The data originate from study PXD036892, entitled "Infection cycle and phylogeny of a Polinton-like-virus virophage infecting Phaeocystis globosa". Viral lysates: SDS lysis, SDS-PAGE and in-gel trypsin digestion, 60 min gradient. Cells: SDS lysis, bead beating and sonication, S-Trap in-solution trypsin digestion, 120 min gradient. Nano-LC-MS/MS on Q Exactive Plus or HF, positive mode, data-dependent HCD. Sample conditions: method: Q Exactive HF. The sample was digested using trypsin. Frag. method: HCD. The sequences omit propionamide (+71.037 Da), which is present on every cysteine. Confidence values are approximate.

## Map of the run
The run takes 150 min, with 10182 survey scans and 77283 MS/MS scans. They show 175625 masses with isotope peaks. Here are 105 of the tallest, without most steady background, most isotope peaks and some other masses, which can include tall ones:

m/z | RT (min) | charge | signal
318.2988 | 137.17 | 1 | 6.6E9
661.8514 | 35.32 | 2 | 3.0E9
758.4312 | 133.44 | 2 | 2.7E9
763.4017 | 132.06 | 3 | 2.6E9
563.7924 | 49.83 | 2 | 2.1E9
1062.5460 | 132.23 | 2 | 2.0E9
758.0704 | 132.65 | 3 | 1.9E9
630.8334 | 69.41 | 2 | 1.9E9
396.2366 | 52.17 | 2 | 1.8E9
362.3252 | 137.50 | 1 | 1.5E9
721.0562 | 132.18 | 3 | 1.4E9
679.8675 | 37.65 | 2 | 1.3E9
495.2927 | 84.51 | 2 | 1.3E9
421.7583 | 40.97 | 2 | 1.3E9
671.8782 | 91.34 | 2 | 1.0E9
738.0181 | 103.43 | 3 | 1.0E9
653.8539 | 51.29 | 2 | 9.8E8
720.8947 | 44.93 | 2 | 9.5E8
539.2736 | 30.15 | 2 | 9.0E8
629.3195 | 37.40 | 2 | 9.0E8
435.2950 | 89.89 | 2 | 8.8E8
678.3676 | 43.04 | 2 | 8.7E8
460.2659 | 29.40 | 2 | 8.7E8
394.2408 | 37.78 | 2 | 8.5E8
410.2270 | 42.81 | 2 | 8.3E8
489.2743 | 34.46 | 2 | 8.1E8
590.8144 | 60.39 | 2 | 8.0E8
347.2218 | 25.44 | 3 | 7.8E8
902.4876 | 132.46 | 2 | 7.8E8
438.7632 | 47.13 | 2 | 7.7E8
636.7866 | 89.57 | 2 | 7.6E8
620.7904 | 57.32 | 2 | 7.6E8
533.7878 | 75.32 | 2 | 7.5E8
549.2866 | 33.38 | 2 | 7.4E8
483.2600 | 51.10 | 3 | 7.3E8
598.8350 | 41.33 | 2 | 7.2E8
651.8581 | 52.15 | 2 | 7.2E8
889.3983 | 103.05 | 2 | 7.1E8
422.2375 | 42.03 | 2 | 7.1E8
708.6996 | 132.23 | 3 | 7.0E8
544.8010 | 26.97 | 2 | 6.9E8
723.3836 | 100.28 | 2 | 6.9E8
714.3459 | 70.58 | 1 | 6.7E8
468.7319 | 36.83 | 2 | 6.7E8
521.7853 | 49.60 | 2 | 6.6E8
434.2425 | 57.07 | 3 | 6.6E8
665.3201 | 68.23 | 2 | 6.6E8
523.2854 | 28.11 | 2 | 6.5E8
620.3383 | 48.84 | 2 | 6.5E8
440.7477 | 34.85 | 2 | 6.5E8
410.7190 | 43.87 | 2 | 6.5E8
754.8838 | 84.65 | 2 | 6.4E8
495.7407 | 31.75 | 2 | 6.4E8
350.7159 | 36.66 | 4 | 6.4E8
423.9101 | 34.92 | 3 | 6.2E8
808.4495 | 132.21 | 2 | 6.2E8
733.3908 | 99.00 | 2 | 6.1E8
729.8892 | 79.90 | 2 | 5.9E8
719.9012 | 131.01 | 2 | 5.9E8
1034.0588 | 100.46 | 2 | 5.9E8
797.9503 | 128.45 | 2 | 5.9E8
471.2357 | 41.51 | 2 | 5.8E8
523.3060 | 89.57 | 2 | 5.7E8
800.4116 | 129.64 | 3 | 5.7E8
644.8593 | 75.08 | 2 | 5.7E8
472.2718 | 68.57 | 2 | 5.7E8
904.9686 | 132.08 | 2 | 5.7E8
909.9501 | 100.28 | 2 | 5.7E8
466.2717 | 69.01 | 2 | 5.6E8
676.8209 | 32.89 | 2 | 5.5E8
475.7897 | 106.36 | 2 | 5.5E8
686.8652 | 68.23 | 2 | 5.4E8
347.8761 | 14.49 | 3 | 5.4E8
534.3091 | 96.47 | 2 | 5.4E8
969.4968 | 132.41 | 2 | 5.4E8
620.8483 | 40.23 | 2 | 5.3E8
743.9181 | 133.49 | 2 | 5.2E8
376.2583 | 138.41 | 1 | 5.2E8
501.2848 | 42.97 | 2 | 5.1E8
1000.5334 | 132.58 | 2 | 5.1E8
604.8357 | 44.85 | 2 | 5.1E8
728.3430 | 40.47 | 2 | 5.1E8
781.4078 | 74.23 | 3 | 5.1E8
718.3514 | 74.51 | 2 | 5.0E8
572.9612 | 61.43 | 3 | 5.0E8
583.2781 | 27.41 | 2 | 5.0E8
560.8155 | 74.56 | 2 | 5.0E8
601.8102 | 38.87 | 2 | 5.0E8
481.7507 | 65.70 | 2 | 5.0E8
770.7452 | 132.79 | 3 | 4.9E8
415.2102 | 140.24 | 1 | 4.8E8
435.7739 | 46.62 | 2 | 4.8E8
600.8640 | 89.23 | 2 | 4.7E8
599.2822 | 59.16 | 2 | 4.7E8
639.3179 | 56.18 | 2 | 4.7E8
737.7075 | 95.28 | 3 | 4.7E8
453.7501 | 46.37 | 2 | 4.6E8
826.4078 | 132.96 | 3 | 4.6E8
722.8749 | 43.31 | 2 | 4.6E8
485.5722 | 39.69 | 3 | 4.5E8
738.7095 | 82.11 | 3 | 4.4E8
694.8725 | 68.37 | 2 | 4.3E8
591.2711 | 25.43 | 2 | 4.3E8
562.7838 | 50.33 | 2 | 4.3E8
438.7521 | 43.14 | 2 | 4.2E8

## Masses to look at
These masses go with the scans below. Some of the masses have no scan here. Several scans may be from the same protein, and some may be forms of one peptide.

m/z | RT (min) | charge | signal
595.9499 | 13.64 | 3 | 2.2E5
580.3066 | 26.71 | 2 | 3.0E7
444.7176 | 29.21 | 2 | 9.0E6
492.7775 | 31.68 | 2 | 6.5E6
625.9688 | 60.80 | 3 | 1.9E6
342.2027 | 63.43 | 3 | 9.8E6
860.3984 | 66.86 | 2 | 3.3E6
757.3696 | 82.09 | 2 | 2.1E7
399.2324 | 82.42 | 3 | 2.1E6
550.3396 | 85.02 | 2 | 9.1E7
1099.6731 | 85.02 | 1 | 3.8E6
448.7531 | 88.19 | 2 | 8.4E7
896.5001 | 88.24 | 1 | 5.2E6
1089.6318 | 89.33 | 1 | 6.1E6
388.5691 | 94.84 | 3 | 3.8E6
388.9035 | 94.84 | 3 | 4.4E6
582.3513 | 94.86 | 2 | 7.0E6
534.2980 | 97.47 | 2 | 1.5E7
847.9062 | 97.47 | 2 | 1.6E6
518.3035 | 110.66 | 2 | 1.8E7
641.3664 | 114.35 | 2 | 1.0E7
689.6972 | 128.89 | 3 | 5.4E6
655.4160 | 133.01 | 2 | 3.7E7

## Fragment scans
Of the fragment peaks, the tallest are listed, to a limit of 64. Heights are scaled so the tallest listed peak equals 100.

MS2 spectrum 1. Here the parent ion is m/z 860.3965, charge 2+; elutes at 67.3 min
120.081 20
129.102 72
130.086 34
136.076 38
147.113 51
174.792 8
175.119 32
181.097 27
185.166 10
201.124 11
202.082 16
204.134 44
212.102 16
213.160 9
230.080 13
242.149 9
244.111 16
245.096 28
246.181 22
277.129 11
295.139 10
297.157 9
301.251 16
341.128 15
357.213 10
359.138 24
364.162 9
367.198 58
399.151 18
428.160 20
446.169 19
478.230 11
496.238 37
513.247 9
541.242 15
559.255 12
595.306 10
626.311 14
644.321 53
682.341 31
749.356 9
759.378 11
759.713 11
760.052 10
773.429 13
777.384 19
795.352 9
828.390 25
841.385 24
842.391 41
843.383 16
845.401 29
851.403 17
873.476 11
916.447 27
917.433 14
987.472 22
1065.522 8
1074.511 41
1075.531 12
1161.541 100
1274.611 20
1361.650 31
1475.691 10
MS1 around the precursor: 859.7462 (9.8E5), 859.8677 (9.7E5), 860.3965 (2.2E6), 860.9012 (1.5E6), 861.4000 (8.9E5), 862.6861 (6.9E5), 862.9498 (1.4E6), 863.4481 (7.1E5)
What each peak is: 147.11 = y1, 204.13 = y2, 367.20 = y3, 496.24 = y4, 595.31 = y5, 682.34 = y6, 845.40 = y7, 916.45 = y8, 987.47 = y9, 1074.51 = y10, 1161.54 = y11, 1274.61 = y12, 1361.65 = y13, 1475.69 = y14, 245.10 = b2, 359.14 = b3, 446.17 = b4, 559.26 = b5, 129.10 = y1-H2O, 130.09 = y1-NH3, 478.23 = y4-H2O, 181.10 = b2-CH4SO, 295.14 = b3-CH4SO, 341.13 = b3-H2O, 428.16 = b4-H2O, 541.24 = b5-H2O, 851.40 = parent-H2O^2, 201.12 = int(SI), 202.08 = int(NS), 212.10 = int(PN), 136.08 = imm. Y
Possible peptides:
1. M[+15.9949]PNSISSAAYSVEYGK, probability 0.99
Protein: adenine phosphoribosyltransferase (PANT1444_LOCUS3823, A0A7S0E4Q5, Phaeocystis antarctica)

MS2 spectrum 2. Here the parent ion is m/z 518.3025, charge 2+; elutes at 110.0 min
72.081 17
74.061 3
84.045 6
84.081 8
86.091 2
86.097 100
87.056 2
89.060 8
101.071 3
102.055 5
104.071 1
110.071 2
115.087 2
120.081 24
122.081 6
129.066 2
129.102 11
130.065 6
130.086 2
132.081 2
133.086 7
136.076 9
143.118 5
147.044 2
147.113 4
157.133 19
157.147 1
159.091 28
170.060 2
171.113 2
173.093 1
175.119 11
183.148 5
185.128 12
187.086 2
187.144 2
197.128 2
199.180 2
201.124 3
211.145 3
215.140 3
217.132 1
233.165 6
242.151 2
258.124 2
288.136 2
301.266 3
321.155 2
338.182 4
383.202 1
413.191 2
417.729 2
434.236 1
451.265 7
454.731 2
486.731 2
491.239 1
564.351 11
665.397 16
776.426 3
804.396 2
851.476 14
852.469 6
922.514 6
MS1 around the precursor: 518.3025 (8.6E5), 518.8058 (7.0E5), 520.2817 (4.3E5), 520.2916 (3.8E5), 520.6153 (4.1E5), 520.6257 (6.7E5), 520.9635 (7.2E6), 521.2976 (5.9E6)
What each peak is: 175.12 = y1, 338.18 = y2, 451.27 = y3, 564.35 = y4, 665.40 = y5, 851.48 = y6, 922.51 = y7, 185.13 = b2, 321.16 = y2-NH3, 434.24 = y3-NH3, 417.73 = y6-NH3^2, 157.13 = a2, 187.14 = int(TL-CO), 197.13 = int(TL-H2O), 215.14 = int(TL), 258.12 = int(AW), 288.14 = int(WT), 74.06 = imm. T, 86.10 = imm. L/I, 136.08 = imm. Y, 159.09 = imm. W
Possible peptides:
1. IAWTLLYR, probability 0.99
Protein: Large ribosomal subunit protein eL24-related N-terminal domain-containing protein (PANT1444_LOCUS14943, A0A7S0EZX2, Phaeocystis antarctica)

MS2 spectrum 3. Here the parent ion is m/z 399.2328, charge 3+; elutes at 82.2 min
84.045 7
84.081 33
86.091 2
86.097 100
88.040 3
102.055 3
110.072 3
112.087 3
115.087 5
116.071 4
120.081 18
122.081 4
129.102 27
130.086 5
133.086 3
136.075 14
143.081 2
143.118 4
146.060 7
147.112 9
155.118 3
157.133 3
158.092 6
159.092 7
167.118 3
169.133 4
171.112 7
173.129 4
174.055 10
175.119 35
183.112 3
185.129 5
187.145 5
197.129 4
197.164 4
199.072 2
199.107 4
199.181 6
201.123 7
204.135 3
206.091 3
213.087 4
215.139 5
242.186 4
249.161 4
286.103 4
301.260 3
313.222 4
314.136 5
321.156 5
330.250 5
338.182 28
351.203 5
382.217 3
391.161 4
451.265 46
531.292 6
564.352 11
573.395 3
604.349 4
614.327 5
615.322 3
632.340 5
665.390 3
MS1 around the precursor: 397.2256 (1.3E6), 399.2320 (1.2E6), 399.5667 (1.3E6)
Against scan 2, this peptide measures about 160.09 Da heavier. Shared peaks include scan 2's y1, y2, y3, y4 and y5.
What each peak is: 175.12 = y1, 338.18 = y2, 451.27 = y3, 564.35 = y4, 665.39 = y5, 242.19 = b2, 313.22 = b3, 531.29 = b4, 632.34 = b5, 158.09 = y1-NH3, 321.16 = y2-NH3, 614.33 = b5-H2O, 157.13 = int(IA-CO), 185.13 = int(IA), 187.15 = int(TL-CO), 197.13 = int(TL-H2O), 215.14 = int(TL), 391.16 = int(AW[+31.9898]T), 84.08 = imm. K-NH3, 86.10 = imm. L/I, 112.09 = imm. R-NH3, 136.08 = imm. Y, 159.09 = imm. W
Possible peptides:
1. KIAW[+31.9898]TLLYR, probability 0.90
Protein: Large ribosomal subunit protein eL24-related N-terminal domain-containing protein (PANT1444_LOCUS14943, A0A7S0EZX2, Phaeocystis antarctica)

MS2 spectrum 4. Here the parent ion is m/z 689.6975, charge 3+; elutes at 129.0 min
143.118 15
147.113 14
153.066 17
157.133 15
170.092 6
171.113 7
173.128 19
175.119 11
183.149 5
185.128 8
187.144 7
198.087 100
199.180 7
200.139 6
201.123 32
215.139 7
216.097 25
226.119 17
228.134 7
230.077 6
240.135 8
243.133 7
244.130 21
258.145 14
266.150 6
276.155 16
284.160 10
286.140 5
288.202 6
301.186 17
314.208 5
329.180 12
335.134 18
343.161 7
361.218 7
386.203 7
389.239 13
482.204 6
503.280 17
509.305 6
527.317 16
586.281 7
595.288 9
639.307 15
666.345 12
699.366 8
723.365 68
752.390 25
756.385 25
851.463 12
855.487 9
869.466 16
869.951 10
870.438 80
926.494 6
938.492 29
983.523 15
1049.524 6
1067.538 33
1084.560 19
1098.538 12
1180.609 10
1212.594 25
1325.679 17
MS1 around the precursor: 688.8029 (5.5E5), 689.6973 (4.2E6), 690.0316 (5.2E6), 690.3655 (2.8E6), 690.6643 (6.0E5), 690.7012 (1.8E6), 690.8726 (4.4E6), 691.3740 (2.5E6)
What each peak is: none made
Possible peptides: none found

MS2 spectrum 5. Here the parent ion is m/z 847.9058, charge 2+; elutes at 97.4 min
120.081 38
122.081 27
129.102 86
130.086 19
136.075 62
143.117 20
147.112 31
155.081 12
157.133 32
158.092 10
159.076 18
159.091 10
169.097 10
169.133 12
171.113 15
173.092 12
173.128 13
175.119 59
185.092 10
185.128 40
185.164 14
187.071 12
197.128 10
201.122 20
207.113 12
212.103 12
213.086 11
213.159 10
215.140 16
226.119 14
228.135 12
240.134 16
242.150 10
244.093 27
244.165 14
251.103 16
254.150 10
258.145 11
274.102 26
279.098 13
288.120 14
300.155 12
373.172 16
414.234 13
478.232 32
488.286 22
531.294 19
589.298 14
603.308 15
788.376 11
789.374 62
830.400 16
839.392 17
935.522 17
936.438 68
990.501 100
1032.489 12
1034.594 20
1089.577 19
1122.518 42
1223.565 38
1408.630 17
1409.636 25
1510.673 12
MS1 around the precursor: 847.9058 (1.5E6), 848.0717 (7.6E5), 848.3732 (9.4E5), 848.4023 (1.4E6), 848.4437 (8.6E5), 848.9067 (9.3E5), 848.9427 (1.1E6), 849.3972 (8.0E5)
What each peak is: 175.12 = y1, 488.29 = y4, 603.31 = y5, 789.37 = y7, 936.44 = y8, 1122.52 = y9, 1223.57 = y10, 1409.64 = y12, 1510.67 = y13, 185.13 = b2, 158.09 = y1-NH3, 157.13 = a2, 839.39 = parent-NH3^2, 288.12 = int(TGE), 300.16 = int(DAI), 120.08 = imm. F, 159.09 = imm. W
Possible peptides:
1. IATGETWFGEDAIER, probability 0.99
Protein: Peptidase S49 domain-containing protein (PANT1444_LOCUS17444, A0A7S0HWJ2, Phaeocystis antarctica)

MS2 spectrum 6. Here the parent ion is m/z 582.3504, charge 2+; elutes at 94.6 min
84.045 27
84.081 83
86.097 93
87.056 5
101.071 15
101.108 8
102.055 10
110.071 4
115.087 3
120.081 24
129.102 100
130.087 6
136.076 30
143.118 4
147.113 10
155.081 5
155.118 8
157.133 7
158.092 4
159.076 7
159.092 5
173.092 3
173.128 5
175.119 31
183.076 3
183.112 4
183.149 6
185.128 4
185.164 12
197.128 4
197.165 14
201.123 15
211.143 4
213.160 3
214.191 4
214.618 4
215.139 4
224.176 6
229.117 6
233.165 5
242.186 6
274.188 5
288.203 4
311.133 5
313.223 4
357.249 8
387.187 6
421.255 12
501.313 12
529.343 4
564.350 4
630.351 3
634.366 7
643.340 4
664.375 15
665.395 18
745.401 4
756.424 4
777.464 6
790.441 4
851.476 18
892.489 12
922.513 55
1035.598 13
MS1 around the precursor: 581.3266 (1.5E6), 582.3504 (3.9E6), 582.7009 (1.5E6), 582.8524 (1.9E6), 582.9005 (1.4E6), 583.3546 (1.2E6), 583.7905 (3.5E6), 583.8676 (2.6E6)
Relative to scan 3, this peptide measures about 31.99 Da lighter. The peaks in common include scan 3's b2, b3, y1, y4 and y5.
What each peak is: 175.12 = y1, 564.35 = y4, 665.40 = y5, 851.48 = y6, 922.51 = y7, 1035.60 = y8, 242.19 = b2, 313.22 = b3, 158.09 = y1-NH3, 224.18 = b2-H2O, 101.11 = a1, 214.19 = a2, 84.08 = imm. K-NH3, 86.10 = imm. L/I, 136.08 = imm. Y, 159.09 = imm. W
Possible peptides:
1. KIAWTLLYR, probability 0.99
Protein: Large ribosomal subunit protein eL24-related N-terminal domain-containing protein (PANT1444_LOCUS14943, A0A7S0EZX2, Phaeocystis antarctica)

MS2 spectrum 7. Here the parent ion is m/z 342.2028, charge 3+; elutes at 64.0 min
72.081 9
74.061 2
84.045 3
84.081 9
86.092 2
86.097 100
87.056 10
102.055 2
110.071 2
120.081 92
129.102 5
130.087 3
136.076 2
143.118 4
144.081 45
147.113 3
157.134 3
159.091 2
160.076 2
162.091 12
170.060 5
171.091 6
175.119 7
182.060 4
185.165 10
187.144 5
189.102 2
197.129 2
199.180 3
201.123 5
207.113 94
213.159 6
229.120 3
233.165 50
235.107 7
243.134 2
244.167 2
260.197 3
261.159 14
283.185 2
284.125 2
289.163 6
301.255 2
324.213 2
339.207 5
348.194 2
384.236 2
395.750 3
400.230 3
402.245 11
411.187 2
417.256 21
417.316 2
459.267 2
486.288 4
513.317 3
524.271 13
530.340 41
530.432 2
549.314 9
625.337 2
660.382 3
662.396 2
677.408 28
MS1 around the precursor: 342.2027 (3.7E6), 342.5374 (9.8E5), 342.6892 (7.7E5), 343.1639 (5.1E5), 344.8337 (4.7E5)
What each peak is: 147.11 = y1, 74.06 = y1^2, 417.26 = y3, 530.34 = y4, 677.41 = y5, 339.21 = y5^2, 395.75 = y6^2, 235.11 = b2, 348.19 = b3, 129.10 = y1-H2O, 130.09 = y1-NH3, 400.23 = y3-NH3, 513.32 = y4-NH3, 660.38 = y5-NH3, 207.11 = a2, 233.17 = int(FL-CO), 261.16 = int(FL), 384.24 = int(INR), 84.08 = imm. K-NH3, 86.10 = imm. L/I, 87.06 = imm. N, 120.08 = imm. F
Possible peptides:
1. SFLFINRK, probability 0.99
Protein: Large ribosomal subunit protein eL24-related N-terminal domain-containing protein (PANT1444_LOCUS14943, A0A7S0EZX2, Phaeocystis antarctica)

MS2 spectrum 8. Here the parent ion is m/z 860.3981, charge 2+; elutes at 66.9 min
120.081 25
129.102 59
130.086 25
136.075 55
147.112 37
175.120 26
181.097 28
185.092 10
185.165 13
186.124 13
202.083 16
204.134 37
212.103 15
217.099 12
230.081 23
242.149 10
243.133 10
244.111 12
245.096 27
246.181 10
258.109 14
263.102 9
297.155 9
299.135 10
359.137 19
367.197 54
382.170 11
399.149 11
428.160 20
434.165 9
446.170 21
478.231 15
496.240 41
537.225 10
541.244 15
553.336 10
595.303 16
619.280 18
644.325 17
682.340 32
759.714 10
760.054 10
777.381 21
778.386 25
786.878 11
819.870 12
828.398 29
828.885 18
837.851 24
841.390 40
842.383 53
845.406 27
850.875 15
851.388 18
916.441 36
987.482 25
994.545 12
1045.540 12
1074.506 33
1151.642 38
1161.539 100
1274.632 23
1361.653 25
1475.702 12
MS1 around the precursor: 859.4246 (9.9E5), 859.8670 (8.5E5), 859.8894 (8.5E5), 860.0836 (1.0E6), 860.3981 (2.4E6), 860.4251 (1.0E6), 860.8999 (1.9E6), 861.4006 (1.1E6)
The same precursor as scan 1 and at about the same time. Shared peaks include that scan's y7, y8, y9, y10, y11, y12, y13 and y14.
What each peak is: 147.11 = y1, 204.13 = y2, 367.20 = y3, 496.24 = y4, 595.30 = y5, 682.34 = y6, 845.41 = y7, 916.44 = y8, 987.48 = y9, 1074.51 = y10, 1161.54 = y11, 1274.63 = y12, 1361.65 = y13, 1475.70 = y14, 786.88 = y15^2, 245.10 = b2, 359.14 = b3, 446.17 = b4, 129.10 = y1-H2O, 130.09 = y1-NH3, 186.12 = y2-H2O, 478.23 = y4-H2O, 181.10 = b2-CH4SO, 382.17 = b4-CH4SO, 428.16 = b4-H2O, 541.24 = b5-H2O, 217.10 = a2, 828.40 = parent-CH4SO^2, 851.39 = parent-H2O^2, 202.08 = int(NS), 212.10 = int(PN), 299.14 = int(PNS), 136.08 = imm. Y
Possible peptides:
1. M[+15.9949]PNSISSAAYSVEYGK, probability 0.99
Protein: adenine phosphoribosyltransferase (PANT1444_LOCUS3823, A0A7S0E4Q5, Phaeocystis antarctica)

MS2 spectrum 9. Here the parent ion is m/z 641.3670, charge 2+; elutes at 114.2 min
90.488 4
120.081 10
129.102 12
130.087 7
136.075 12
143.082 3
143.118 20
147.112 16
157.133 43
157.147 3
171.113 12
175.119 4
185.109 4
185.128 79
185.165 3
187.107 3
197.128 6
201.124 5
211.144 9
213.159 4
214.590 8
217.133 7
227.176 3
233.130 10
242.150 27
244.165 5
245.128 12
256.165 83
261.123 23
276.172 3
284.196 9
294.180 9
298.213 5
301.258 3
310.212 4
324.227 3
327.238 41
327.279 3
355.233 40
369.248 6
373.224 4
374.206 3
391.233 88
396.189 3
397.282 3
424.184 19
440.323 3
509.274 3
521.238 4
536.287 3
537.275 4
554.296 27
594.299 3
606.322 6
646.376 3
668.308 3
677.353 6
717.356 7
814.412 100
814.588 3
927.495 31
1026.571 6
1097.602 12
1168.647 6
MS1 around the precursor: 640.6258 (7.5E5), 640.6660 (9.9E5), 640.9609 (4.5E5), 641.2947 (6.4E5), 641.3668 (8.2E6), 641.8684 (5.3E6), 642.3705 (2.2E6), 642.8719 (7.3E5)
What each peak is: 147.11 = y1, 294.18 = y2, 391.23 = y3, 554.30 = y4, 717.36 = y5, 814.41 = y6, 927.50 = y7, 1026.57 = y8, 1097.60 = y9, 1168.65 = y10, 185.13 = b2, 256.17 = b3, 355.23 = b4, 129.10 = y1-H2O, 130.09 = y1-NH3, 276.17 = y2-H2O, 373.22 = y3-H2O, 374.21 = y3-NH3, 536.29 = y4-H2O, 537.28 = y4-NH3, 157.13 = a2, 327.24 = a4, 143.08 = int(AA), 143.12 = int(AV-CO), 171.11 = int(AV), 185.17 = int(VI-CO), 211.14 = int(IP), 213.16 = int(VI), 217.13 = int(PF-CO), 233.13 = int(PY-CO), 242.15 = int(AAV), 245.13 = int(PF), 261.12 = int(PY), 284.20 = int(AVI), 310.21 = int(VIP), 424.18 = int(PYY), 521.24 = int(PYYP), 668.31 = int(PYYPF), 120.08 = imm. F, 136.08 = imm. Y
Possible peptides:
1. IAAVIPYYPFK, probability 0.99
Protein: adenine phosphoribosyltransferase (PANT1444_LOCUS3823, A0A7S0E4Q5, Phaeocystis antarctica)

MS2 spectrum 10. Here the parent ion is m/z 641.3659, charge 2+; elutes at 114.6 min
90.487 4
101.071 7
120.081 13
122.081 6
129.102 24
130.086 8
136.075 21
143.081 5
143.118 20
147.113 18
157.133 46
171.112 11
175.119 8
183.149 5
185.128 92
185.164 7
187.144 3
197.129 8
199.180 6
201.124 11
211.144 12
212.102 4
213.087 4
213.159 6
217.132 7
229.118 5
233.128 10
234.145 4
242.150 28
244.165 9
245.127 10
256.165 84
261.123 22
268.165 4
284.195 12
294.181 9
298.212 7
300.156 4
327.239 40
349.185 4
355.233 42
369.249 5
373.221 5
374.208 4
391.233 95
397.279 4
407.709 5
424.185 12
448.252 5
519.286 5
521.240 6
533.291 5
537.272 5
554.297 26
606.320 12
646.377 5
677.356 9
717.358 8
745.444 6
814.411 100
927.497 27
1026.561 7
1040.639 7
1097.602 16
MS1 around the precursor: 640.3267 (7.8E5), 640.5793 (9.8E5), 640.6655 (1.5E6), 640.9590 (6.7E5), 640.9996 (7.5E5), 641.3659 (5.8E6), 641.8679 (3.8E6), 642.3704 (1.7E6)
The same precursor as scan 9 and at about the same time. Recurring here: scan 9's y2, y3, y4, y5, y6, y7, y8 and y9.
What each peak is: 147.11 = y1, 294.18 = y2, 391.23 = y3, 554.30 = y4, 717.36 = y5, 814.41 = y6, 407.71 = y6^2, 927.50 = y7, 1026.56 = y8, 1097.60 = y9, 185.13 = b2, 256.17 = b3, 355.23 = b4, 129.10 = y1-H2O, 130.09 = y1-NH3, 373.22 = y3-H2O, 374.21 = y3-NH3, 537.27 = y4-NH3, 157.13 = a2, 327.24 = a4, 143.08 = int(AA), 143.12 = int(AV-CO), 171.11 = int(AV), 183.15 = int(IP-CO), 185.16 = int(VI-CO), 211.14 = int(IP), 213.16 = int(VI), 217.13 = int(PF-CO), 233.13 = int(PY-CO), 242.15 = int(AAV), 245.13 = int(PF), 261.12 = int(PY), 284.20 = int(AVI), 424.19 = int(PYY), 521.24 = int(PYYP), 120.08 = imm. F, 136.08 = imm. Y
Possible peptides:
1. IAAVIPYYPFK, probability 0.99
Protein: adenine phosphoribosyltransferase (PANT1444_LOCUS3823, A0A7S0E4Q5, Phaeocystis antarctica)

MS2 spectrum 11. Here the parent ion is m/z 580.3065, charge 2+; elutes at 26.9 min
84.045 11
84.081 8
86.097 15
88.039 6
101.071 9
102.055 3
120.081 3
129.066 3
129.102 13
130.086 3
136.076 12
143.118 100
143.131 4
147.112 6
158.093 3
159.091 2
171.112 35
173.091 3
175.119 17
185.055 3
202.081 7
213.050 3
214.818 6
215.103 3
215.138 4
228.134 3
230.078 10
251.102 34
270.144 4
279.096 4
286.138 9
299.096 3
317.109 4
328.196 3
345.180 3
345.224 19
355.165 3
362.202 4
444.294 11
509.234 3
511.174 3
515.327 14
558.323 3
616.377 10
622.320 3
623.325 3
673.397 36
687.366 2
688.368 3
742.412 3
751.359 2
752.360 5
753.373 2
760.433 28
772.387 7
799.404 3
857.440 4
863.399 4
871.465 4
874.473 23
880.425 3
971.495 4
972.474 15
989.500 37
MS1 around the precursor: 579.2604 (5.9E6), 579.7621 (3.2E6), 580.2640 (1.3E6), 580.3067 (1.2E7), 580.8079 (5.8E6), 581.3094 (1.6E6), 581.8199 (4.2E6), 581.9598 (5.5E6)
What each peak is: 175.12 = y1, 345.22 = y3, 444.29 = y4, 515.33 = y5, 616.38 = y6, 673.40 = y7, 760.43 = y8, 874.47 = y9, 989.50 = y10, 171.11 = b2, 286.14 = b3, 158.09 = y1-NH3, 328.20 = y3-NH3, 742.41 = y8-H2O, 857.44 = y9-NH3, 971.50 = y10-H2O, 972.47 = y10-NH3, 143.12 = a2, 173.09 = int(TA), 202.08 = int(NS), 215.10 = int(VD), 228.13 = int(AVG), 230.08 = int(DN), 299.10 = int(DNS-H2O), 317.11 = int(DNS), 86.10 = imm. L/I, 88.04 = imm. D
Possible peptides:
1. AVDNSGTAVGIR, probability 0.99
Protein: Proteasome subunit alpha type (PANT1444_LOCUS3199, A0A7S0E4D6, Phaeocystis antarctica)

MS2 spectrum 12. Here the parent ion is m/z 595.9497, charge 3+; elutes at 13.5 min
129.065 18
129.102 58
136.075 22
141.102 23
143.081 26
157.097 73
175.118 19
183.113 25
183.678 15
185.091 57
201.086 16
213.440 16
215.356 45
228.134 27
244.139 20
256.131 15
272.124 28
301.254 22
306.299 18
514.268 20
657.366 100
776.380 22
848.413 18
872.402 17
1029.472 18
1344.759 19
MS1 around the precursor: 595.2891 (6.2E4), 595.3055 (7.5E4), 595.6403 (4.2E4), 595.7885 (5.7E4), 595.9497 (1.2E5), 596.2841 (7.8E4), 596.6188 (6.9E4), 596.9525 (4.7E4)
What each peak is: none made
Possible peptides: no peptide assigned

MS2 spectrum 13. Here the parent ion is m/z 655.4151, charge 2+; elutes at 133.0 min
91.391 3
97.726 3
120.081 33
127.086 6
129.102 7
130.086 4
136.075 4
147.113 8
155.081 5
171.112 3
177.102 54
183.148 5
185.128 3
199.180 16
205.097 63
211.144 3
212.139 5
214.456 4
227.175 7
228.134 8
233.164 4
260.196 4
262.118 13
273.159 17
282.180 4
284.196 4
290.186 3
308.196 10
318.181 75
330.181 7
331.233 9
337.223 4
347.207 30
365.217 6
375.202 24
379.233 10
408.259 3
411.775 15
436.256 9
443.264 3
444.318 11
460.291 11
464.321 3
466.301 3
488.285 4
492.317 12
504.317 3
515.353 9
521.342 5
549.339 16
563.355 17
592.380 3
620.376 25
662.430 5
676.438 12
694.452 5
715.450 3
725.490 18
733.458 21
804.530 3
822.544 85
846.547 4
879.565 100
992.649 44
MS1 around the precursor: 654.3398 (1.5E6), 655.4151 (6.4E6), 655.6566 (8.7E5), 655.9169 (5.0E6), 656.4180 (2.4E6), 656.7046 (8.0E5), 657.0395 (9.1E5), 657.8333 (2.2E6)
What each peak is: 147.11 = y1, 260.20 = y2, 331.23 = y3, 444.32 = y4, 515.35 = y5, 725.49 = y7, 822.54 = y8, 411.78 = y8^2, 879.57 = y9, 992.65 = y10, 205.10 = b2, 318.18 = b3, 488.29 = b5, 129.10 = y1-H2O, 130.09 = y1-NH3, 177.10 = a2, 290.19 = a3, 460.29 = a5, 127.09 = int(GP-CO), 155.08 = int(GP), 171.11 = int(LG), 183.15 = int(PL-CO), 185.13 = int(LA), 199.18 = int(IL-CO), 211.14 = int(PL), 227.18 = int(IL), 282.18 = int(PLA), 284.20 = int(ILG), 308.20 = int(PPL), 365.22 = int(LGPP), 379.23 = int(PPLA), 466.30 = int(PLALA), 492.32 = int(PPLAL), 563.36 = int(PPLALA), 120.08 = imm. F
Possible peptides:
1. GFILGPPLALALK, probability 0.99
Protein: adenine phosphoribosyltransferase (PANT1444_LOCUS3823, A0A7S0E4Q5, Phaeocystis antarctica)

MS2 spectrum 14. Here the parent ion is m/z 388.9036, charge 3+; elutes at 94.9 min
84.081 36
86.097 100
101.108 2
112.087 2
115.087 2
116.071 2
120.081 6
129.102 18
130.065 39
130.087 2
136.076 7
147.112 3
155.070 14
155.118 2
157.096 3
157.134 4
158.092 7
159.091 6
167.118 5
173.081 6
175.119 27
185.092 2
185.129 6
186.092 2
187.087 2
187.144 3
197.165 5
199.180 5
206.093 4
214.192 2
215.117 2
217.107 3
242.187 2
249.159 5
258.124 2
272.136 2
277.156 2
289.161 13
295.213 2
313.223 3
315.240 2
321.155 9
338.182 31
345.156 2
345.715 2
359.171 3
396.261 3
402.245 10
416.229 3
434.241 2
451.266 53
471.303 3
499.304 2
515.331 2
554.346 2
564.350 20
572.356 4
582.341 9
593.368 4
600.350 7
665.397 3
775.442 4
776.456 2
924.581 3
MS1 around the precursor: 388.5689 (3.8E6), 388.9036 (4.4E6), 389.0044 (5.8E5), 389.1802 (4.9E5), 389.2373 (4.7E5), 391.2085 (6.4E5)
What each peak is: 175.12 = y1, 338.18 = y2, 451.27 = y3, 564.35 = y4, 665.40 = y5, 242.19 = b2, 313.22 = b3, 499.30 = b4, 600.35 = b5, 158.09 = y1-NH3, 321.16 = y2-NH3, 434.24 = y3-NH3, 295.21 = b3-H2O, 582.34 = b5-H2O, 101.11 = a1, 214.19 = a2, 572.36 = a5, 157.13 = int(IA-CO), 185.13 = int(IA), 249.16 = int(LY-CO), 258.12 = int(AW), 277.16 = int(LY), 359.17 = int(AWT), 84.08 = imm. K-NH3, 86.10 = imm. L/I, 112.09 = imm. R-NH3, 136.08 = imm. Y, 159.09 = imm. W
Possible peptides:
1. KIAWTLLYR selected as M+1, probability 0.99
Protein: Large ribosomal subunit protein eL24-related N-terminal domain-containing protein (PANT1444_LOCUS14943, A0A7S0EZX2, Phaeocystis antarctica)

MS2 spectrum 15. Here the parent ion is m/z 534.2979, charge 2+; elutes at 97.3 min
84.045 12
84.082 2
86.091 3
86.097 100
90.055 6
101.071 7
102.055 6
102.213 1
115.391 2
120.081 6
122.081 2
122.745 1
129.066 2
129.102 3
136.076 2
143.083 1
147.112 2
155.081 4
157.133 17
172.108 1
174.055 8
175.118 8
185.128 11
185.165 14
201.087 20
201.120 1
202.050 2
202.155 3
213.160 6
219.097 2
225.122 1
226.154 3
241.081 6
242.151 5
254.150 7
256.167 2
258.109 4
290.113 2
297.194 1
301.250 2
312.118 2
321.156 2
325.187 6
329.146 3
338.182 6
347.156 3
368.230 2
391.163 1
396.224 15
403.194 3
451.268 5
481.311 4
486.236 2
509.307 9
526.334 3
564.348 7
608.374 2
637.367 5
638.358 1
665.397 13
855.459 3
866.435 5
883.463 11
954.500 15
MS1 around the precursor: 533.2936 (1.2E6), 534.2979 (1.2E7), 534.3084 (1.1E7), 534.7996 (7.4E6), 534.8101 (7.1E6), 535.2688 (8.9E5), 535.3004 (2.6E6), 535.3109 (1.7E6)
Against scan 2, this peptide measures about 31.99 Da heavier. Recurring here: scan 2's b2, y1, y2, y3, y4 and y5. Shifted by that mass: scan 2's y6 to 883.46, y7 to 954.50.
What each peak is: 175.12 = y1, 338.18 = y2, 451.27 = y3, 564.35 = y4, 665.40 = y5, 883.46 = y6, 954.50 = y7, 185.13 = b2, 403.19 = b3, 321.16 = y2-NH3, 866.44 = y6-NH3, 486.24 = b4-H2O, 157.13 = a2, 290.11 = int(AW[+31.9898]), 391.16 = int(AW[+31.9898]T), 86.10 = imm. L/I, 136.08 = imm. Y
Possible peptides:
1. IAW[+31.9898]TLLYR, probability 0.90
Protein: Large ribosomal subunit protein eL24-related N-terminal domain-containing protein (PANT1444_LOCUS14943, A0A7S0EZX2, Phaeocystis antarctica)

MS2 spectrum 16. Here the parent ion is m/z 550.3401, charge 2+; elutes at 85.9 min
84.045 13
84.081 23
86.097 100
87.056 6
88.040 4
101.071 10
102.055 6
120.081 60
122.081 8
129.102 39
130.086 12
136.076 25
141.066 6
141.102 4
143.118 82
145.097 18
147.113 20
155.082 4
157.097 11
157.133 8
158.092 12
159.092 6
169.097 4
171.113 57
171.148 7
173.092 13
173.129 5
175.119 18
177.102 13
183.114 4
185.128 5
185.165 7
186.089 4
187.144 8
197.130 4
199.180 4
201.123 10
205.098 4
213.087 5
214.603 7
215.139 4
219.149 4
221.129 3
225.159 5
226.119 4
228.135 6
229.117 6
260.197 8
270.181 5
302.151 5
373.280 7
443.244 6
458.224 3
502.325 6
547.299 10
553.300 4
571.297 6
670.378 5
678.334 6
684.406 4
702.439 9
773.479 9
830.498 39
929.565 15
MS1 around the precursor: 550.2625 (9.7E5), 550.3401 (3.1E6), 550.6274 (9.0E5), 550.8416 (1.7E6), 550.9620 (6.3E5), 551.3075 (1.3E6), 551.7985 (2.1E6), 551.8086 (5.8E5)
What each peak is: 147.11 = y1, 260.20 = y2, 373.28 = y3, 502.33 = y4, 702.44 = y6, 773.48 = y7, 830.50 = y8, 929.57 = y9, 171.11 = b2, 270.18 = b3, 129.10 = y1-H2O, 130.09 = y1-NH3, 143.12 = a2, 157.10 = int(VG), 173.13 = int(SL-CO), 183.11 = int(SL-H2O), 201.12 = int(SL), 228.14 = int(VGA), 84.05 = imm. E-H2O, 84.08 = imm. K-NH3, 86.10 = imm. L/I, 102.06 = imm. E
Possible peptides:
1. AVVGASLELIK, probability 0.99
Protein: Large ribosomal subunit protein eL24-related N-terminal domain-containing protein (PANT1444_LOCUS14943, A0A7S0EZX2, Phaeocystis antarctica)

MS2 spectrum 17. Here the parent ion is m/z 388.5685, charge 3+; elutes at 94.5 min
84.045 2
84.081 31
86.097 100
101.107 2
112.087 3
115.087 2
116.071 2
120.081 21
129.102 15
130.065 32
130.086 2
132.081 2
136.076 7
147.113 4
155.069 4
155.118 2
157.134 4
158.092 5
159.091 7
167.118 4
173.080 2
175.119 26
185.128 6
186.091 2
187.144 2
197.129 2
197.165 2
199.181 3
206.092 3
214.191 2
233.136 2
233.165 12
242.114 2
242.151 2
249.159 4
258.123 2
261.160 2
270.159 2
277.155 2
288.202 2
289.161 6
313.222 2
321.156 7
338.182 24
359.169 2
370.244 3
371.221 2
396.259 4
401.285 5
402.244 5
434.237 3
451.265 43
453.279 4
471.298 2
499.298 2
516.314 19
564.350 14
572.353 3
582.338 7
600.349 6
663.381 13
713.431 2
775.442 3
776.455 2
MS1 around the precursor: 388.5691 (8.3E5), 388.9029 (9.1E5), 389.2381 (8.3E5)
The same neutral mass as scan 6, at another charge and at about the same time. The peaks in common include that scan's b3, y1 and y4.
What each peak is: 175.12 = y1, 338.18 = y2, 451.27 = y3, 564.35 = y4, 313.22 = b3, 499.30 = b4, 600.35 = b5, 713.43 = b6, 158.09 = y1-NH3, 321.16 = y2-NH3, 434.24 = y3-NH3, 582.34 = b5-H2O, 101.11 = a1, 214.19 = a2, 572.35 = a5, 157.13 = int(IA-CO), 185.13 = int(IA), 249.16 = int(LY-CO), 258.12 = int(AW), 277.16 = int(LY), 359.17 = int(AWT), 84.08 = imm. K-NH3, 86.10 = imm. L/I, 112.09 = imm. R-NH3, 136.08 = imm. Y, 159.09 = imm. W
Possible peptides:
1. KIAWTLLYR, probability 0.99
Protein: Large ribosomal subunit protein eL24-related N-terminal domain-containing protein (PANT1444_LOCUS14943, A0A7S0EZX2, Phaeocystis antarctica)

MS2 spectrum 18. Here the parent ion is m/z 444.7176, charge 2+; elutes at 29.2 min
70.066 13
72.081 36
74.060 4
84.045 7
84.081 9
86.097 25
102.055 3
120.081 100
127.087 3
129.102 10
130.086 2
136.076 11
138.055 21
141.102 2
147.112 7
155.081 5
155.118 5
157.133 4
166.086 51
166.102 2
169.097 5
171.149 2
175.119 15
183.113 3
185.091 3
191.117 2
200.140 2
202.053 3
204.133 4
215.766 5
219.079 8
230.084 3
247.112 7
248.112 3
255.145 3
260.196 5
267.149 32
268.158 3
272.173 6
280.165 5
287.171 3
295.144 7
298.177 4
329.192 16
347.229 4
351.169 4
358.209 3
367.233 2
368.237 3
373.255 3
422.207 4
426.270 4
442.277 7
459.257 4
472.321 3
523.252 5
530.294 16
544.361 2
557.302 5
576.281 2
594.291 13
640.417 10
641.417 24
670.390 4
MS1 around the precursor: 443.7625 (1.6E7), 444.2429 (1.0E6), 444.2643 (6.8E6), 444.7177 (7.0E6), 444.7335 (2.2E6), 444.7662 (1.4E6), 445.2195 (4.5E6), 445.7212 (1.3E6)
What each peak is: 147.11 = y1, 204.13 = y2, 351.17 = y3, 422.21 = y4, 523.25 = y5, 594.29 = y6, 295.14 = b2, 129.10 = y1-H2O, 130.09 = y1-NH3, 287.17 = y3-CH4SO, 358.21 = y4-CH4SO, 459.26 = y5-CH4SO, 530.29 = y6-CH4SO, 576.28 = y6-H2O, 267.15 = a2, 74.06 = imm. T, 84.08 = imm. K-NH3, 120.08 = imm. F
Possible peptides:
1. FFATAM[+15.9949]GK, probability 0.99
Protein: Proteasome subunit alpha type (PANT1444_LOCUS3199, A0A7S0E4D6, Phaeocystis antarctica)

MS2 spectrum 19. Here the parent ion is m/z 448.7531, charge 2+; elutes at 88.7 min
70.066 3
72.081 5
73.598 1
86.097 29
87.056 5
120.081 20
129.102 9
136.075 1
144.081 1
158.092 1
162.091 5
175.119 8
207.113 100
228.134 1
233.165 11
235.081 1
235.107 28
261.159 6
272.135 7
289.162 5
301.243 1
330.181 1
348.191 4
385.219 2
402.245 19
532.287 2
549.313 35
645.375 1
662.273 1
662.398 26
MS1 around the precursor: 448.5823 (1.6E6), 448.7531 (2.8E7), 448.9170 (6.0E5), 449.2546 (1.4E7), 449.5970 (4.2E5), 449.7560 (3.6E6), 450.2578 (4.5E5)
Against scan 7, the neutral mass is about 128.09 Da lighter. Recurring here: scan 7's b2 and b3. Shifted by that mass: that scan's y3 to 289.16 (y2 here), y4 to 402.25 (y3 here), y5 to 549.31 (y4 here).
What each peak is: 175.12 = y1, 289.16 = y2, 402.25 = y3, 549.31 = y4, 662.40 = y5, 235.11 = b2, 348.19 = b3, 158.09 = y1-NH3, 272.14 = y2-NH3, 385.22 = y3-NH3, 532.29 = y4-NH3, 645.38 = y5-NH3, 330.18 = b3-H2O, 207.11 = a2, 228.13 = int(IN), 233.17 = int(FL-CO), 261.16 = int(FL), 86.10 = imm. L/I, 87.06 = imm. N, 120.08 = imm. F
Possible peptides:
1. SFLFINR, probability 0.99
Protein: Large ribosomal subunit protein eL24-related N-terminal domain-containing protein (PANT1444_LOCUS14943, A0A7S0EZX2, Phaeocystis antarctica)

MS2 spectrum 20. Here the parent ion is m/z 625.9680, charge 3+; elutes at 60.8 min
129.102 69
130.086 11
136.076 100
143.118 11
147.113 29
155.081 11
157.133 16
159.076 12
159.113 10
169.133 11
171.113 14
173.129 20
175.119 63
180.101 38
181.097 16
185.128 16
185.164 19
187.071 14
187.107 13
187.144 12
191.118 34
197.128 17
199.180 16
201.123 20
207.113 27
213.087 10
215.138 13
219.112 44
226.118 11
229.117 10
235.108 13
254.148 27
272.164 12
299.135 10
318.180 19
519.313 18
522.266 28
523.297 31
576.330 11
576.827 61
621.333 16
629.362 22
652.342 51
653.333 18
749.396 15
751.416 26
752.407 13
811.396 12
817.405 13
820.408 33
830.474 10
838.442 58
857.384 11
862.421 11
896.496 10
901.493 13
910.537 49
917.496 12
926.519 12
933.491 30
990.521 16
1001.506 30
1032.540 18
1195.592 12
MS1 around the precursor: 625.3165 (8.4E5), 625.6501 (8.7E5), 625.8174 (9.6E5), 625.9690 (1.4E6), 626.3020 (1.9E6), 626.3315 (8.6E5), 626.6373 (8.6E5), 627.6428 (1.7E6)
Relative to scan 8, the neutral mass is about 156.10 Da heavier. Moved by the same mass: that scan's y3 to 523.30 (y4 here), y4 to 652.34 (y5 here), y5 to 751.42 (y6 here), y6 to 838.44 (y7 here), y7 to 1001.51 (y8 here).
What each peak is: 175.12 = y1, 523.30 = y4, 652.34 = y5, 751.42 = y6, 838.44 = y7, 1001.51 = y8, 181.10 = b2-CH4SO, 811.40 = b9-CH4SO, 857.38 = b9-H2O, 299.14 = int(PNS), 136.08 = imm. Y
Possible peptides:
1. M[+15.9949]PNSISSAAYSVEYGKR, probability 0.90
Protein: adenine phosphoribosyltransferase (PANT1444_LOCUS3823, A0A7S0E4Q5, Phaeocystis antarctica)

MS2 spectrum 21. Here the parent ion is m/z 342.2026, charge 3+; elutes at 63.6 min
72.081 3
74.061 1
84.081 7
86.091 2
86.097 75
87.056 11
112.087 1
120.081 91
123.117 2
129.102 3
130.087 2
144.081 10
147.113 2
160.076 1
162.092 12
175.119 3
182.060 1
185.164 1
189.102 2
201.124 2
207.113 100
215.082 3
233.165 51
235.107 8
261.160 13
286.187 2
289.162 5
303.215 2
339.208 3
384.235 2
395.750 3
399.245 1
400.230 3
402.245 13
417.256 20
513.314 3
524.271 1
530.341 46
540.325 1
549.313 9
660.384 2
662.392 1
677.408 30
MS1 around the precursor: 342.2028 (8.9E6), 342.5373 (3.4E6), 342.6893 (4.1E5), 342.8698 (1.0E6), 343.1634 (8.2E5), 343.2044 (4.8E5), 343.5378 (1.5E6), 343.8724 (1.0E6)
The same precursor as scan 7 and at about the same time. Recurring here: scan 7's b2, y1, y1^2, y3, y4, y5, y5^2 and y6^2.
What each peak is: 147.11 = y1, 74.06 = y1^2, 303.22 = y2, 417.26 = y3, 530.34 = y4, 677.41 = y5, 339.21 = y5^2, 395.75 = y6^2, 235.11 = b2, 129.10 = y1-H2O, 130.09 = y1-NH3, 286.19 = y2-NH3, 399.25 = y3-H2O, 400.23 = y3-NH3, 513.31 = y4-NH3, 660.38 = y5-NH3, 207.11 = a2, 233.17 = int(FL-CO), 261.16 = int(FL), 384.24 = int(INR), 84.08 = imm. K-NH3, 86.10 = imm. L/I, 87.06 = imm. N, 112.09 = imm. R-NH3, 120.08 = imm. F
Possible peptides:
1. SFLFINRK, probability 0.99
Protein: Large ribosomal subunit protein eL24-related N-terminal domain-containing protein (PANT1444_LOCUS14943, A0A7S0EZX2, Phaeocystis antarctica)

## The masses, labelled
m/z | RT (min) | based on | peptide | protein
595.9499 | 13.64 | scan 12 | no label | -
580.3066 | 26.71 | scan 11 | AVDNSGTAVGIR | Proteasome subunit alpha type (A0A7S0E4D6)
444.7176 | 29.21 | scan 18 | FFATAM[+15.9949]GK | Proteasome subunit alpha type (A0A7S0E4D6)
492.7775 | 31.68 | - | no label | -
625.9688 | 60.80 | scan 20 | M[+15.9949]PNSISSAAYSVEYGKR | adenine phosphoribosyltransferase (A0A7S0E4Q5)
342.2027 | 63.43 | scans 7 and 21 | SFLFINRK | Large ribosomal subunit protein eL24-related N-terminal domain-containing protein (A0A7S0EZX2)
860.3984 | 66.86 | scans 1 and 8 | M[+15.9949]PNSISSAAYSVEYGK | adenine phosphoribosyltransferase (A0A7S0E4Q5)
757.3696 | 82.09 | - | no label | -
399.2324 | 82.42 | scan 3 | KIAW[+31.9898]TLLYR | Large ribosomal subunit protein eL24-related N-terminal domain-containing protein (A0A7S0EZX2)
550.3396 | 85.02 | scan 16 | AVVGASLELIK | Large ribosomal subunit protein eL24-related N-terminal domain-containing protein (A0A7S0EZX2)
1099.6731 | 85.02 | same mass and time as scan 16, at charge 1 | AVVGASLELIK | Large ribosomal subunit protein eL24-related N-terminal domain-containing protein (A0A7S0EZX2)
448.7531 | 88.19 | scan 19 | SFLFINR | Large ribosomal subunit protein eL24-related N-terminal domain-containing protein (A0A7S0EZX2)
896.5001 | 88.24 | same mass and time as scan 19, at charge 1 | SFLFINR | Large ribosomal subunit protein eL24-related N-terminal domain-containing protein (A0A7S0EZX2)
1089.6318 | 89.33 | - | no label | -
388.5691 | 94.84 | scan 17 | KIAWTLLYR | Large ribosomal subunit protein eL24-related N-terminal domain-containing protein (A0A7S0EZX2)
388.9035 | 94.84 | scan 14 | KIAWTLLYR selected as M+1 | Large ribosomal subunit protein eL24-related N-terminal domain-containing protein (A0A7S0EZX2)
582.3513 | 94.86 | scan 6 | KIAWTLLYR | Large ribosomal subunit protein eL24-related N-terminal domain-containing protein (A0A7S0EZX2)
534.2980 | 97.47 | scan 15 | IAW[+31.9898]TLLYR | Large ribosomal subunit protein eL24-related N-terminal domain-containing protein (A0A7S0EZX2)
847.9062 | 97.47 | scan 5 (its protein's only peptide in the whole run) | IATGETWFGEDAIER | Peptidase S49 domain-containing protein (A0A7S0HWJ2) (rests on one peptide)
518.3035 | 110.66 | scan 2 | IAWTLLYR | Large ribosomal subunit protein eL24-related N-terminal domain-containing protein (A0A7S0EZX2)
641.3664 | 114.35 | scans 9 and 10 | IAAVIPYYPFK | adenine phosphoribosyltransferase (A0A7S0E4Q5)
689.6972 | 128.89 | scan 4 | no label | -
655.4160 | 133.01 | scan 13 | GFILGPPLALALK | adenine phosphoribosyltransferase (A0A7S0E4Q5)

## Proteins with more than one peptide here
- Scans 1, 8, 9, 10, 13 and 20: 4 peptides of adenine phosphoribosyltransferase (PANT1444_LOCUS3823, A0A7S0E4Q5, Phaeocystis antarctica). These scans cover residues 30-40, 84-96 and 108-124 of its 203 residues.
- Scans 2, 3, 6, 7, 14, 15, 16, 17, 19 and 21: 5 peptides of Large ribosomal subunit protein eL24-related N-terminal domain-containing protein (PANT1444_LOCUS14943, A0A7S0EZX2, Phaeocystis antarctica). These scans cover residues 30-37, 50-58 and 84-94 of its 159 residues.
- Scans 11 and 18: 2 peptides of Proteasome subunit alpha type (PANT1444_LOCUS3199, A0A7S0E4D6, Phaeocystis antarctica). These scans cover residues 49-60 and 179-186 of its 268 residues.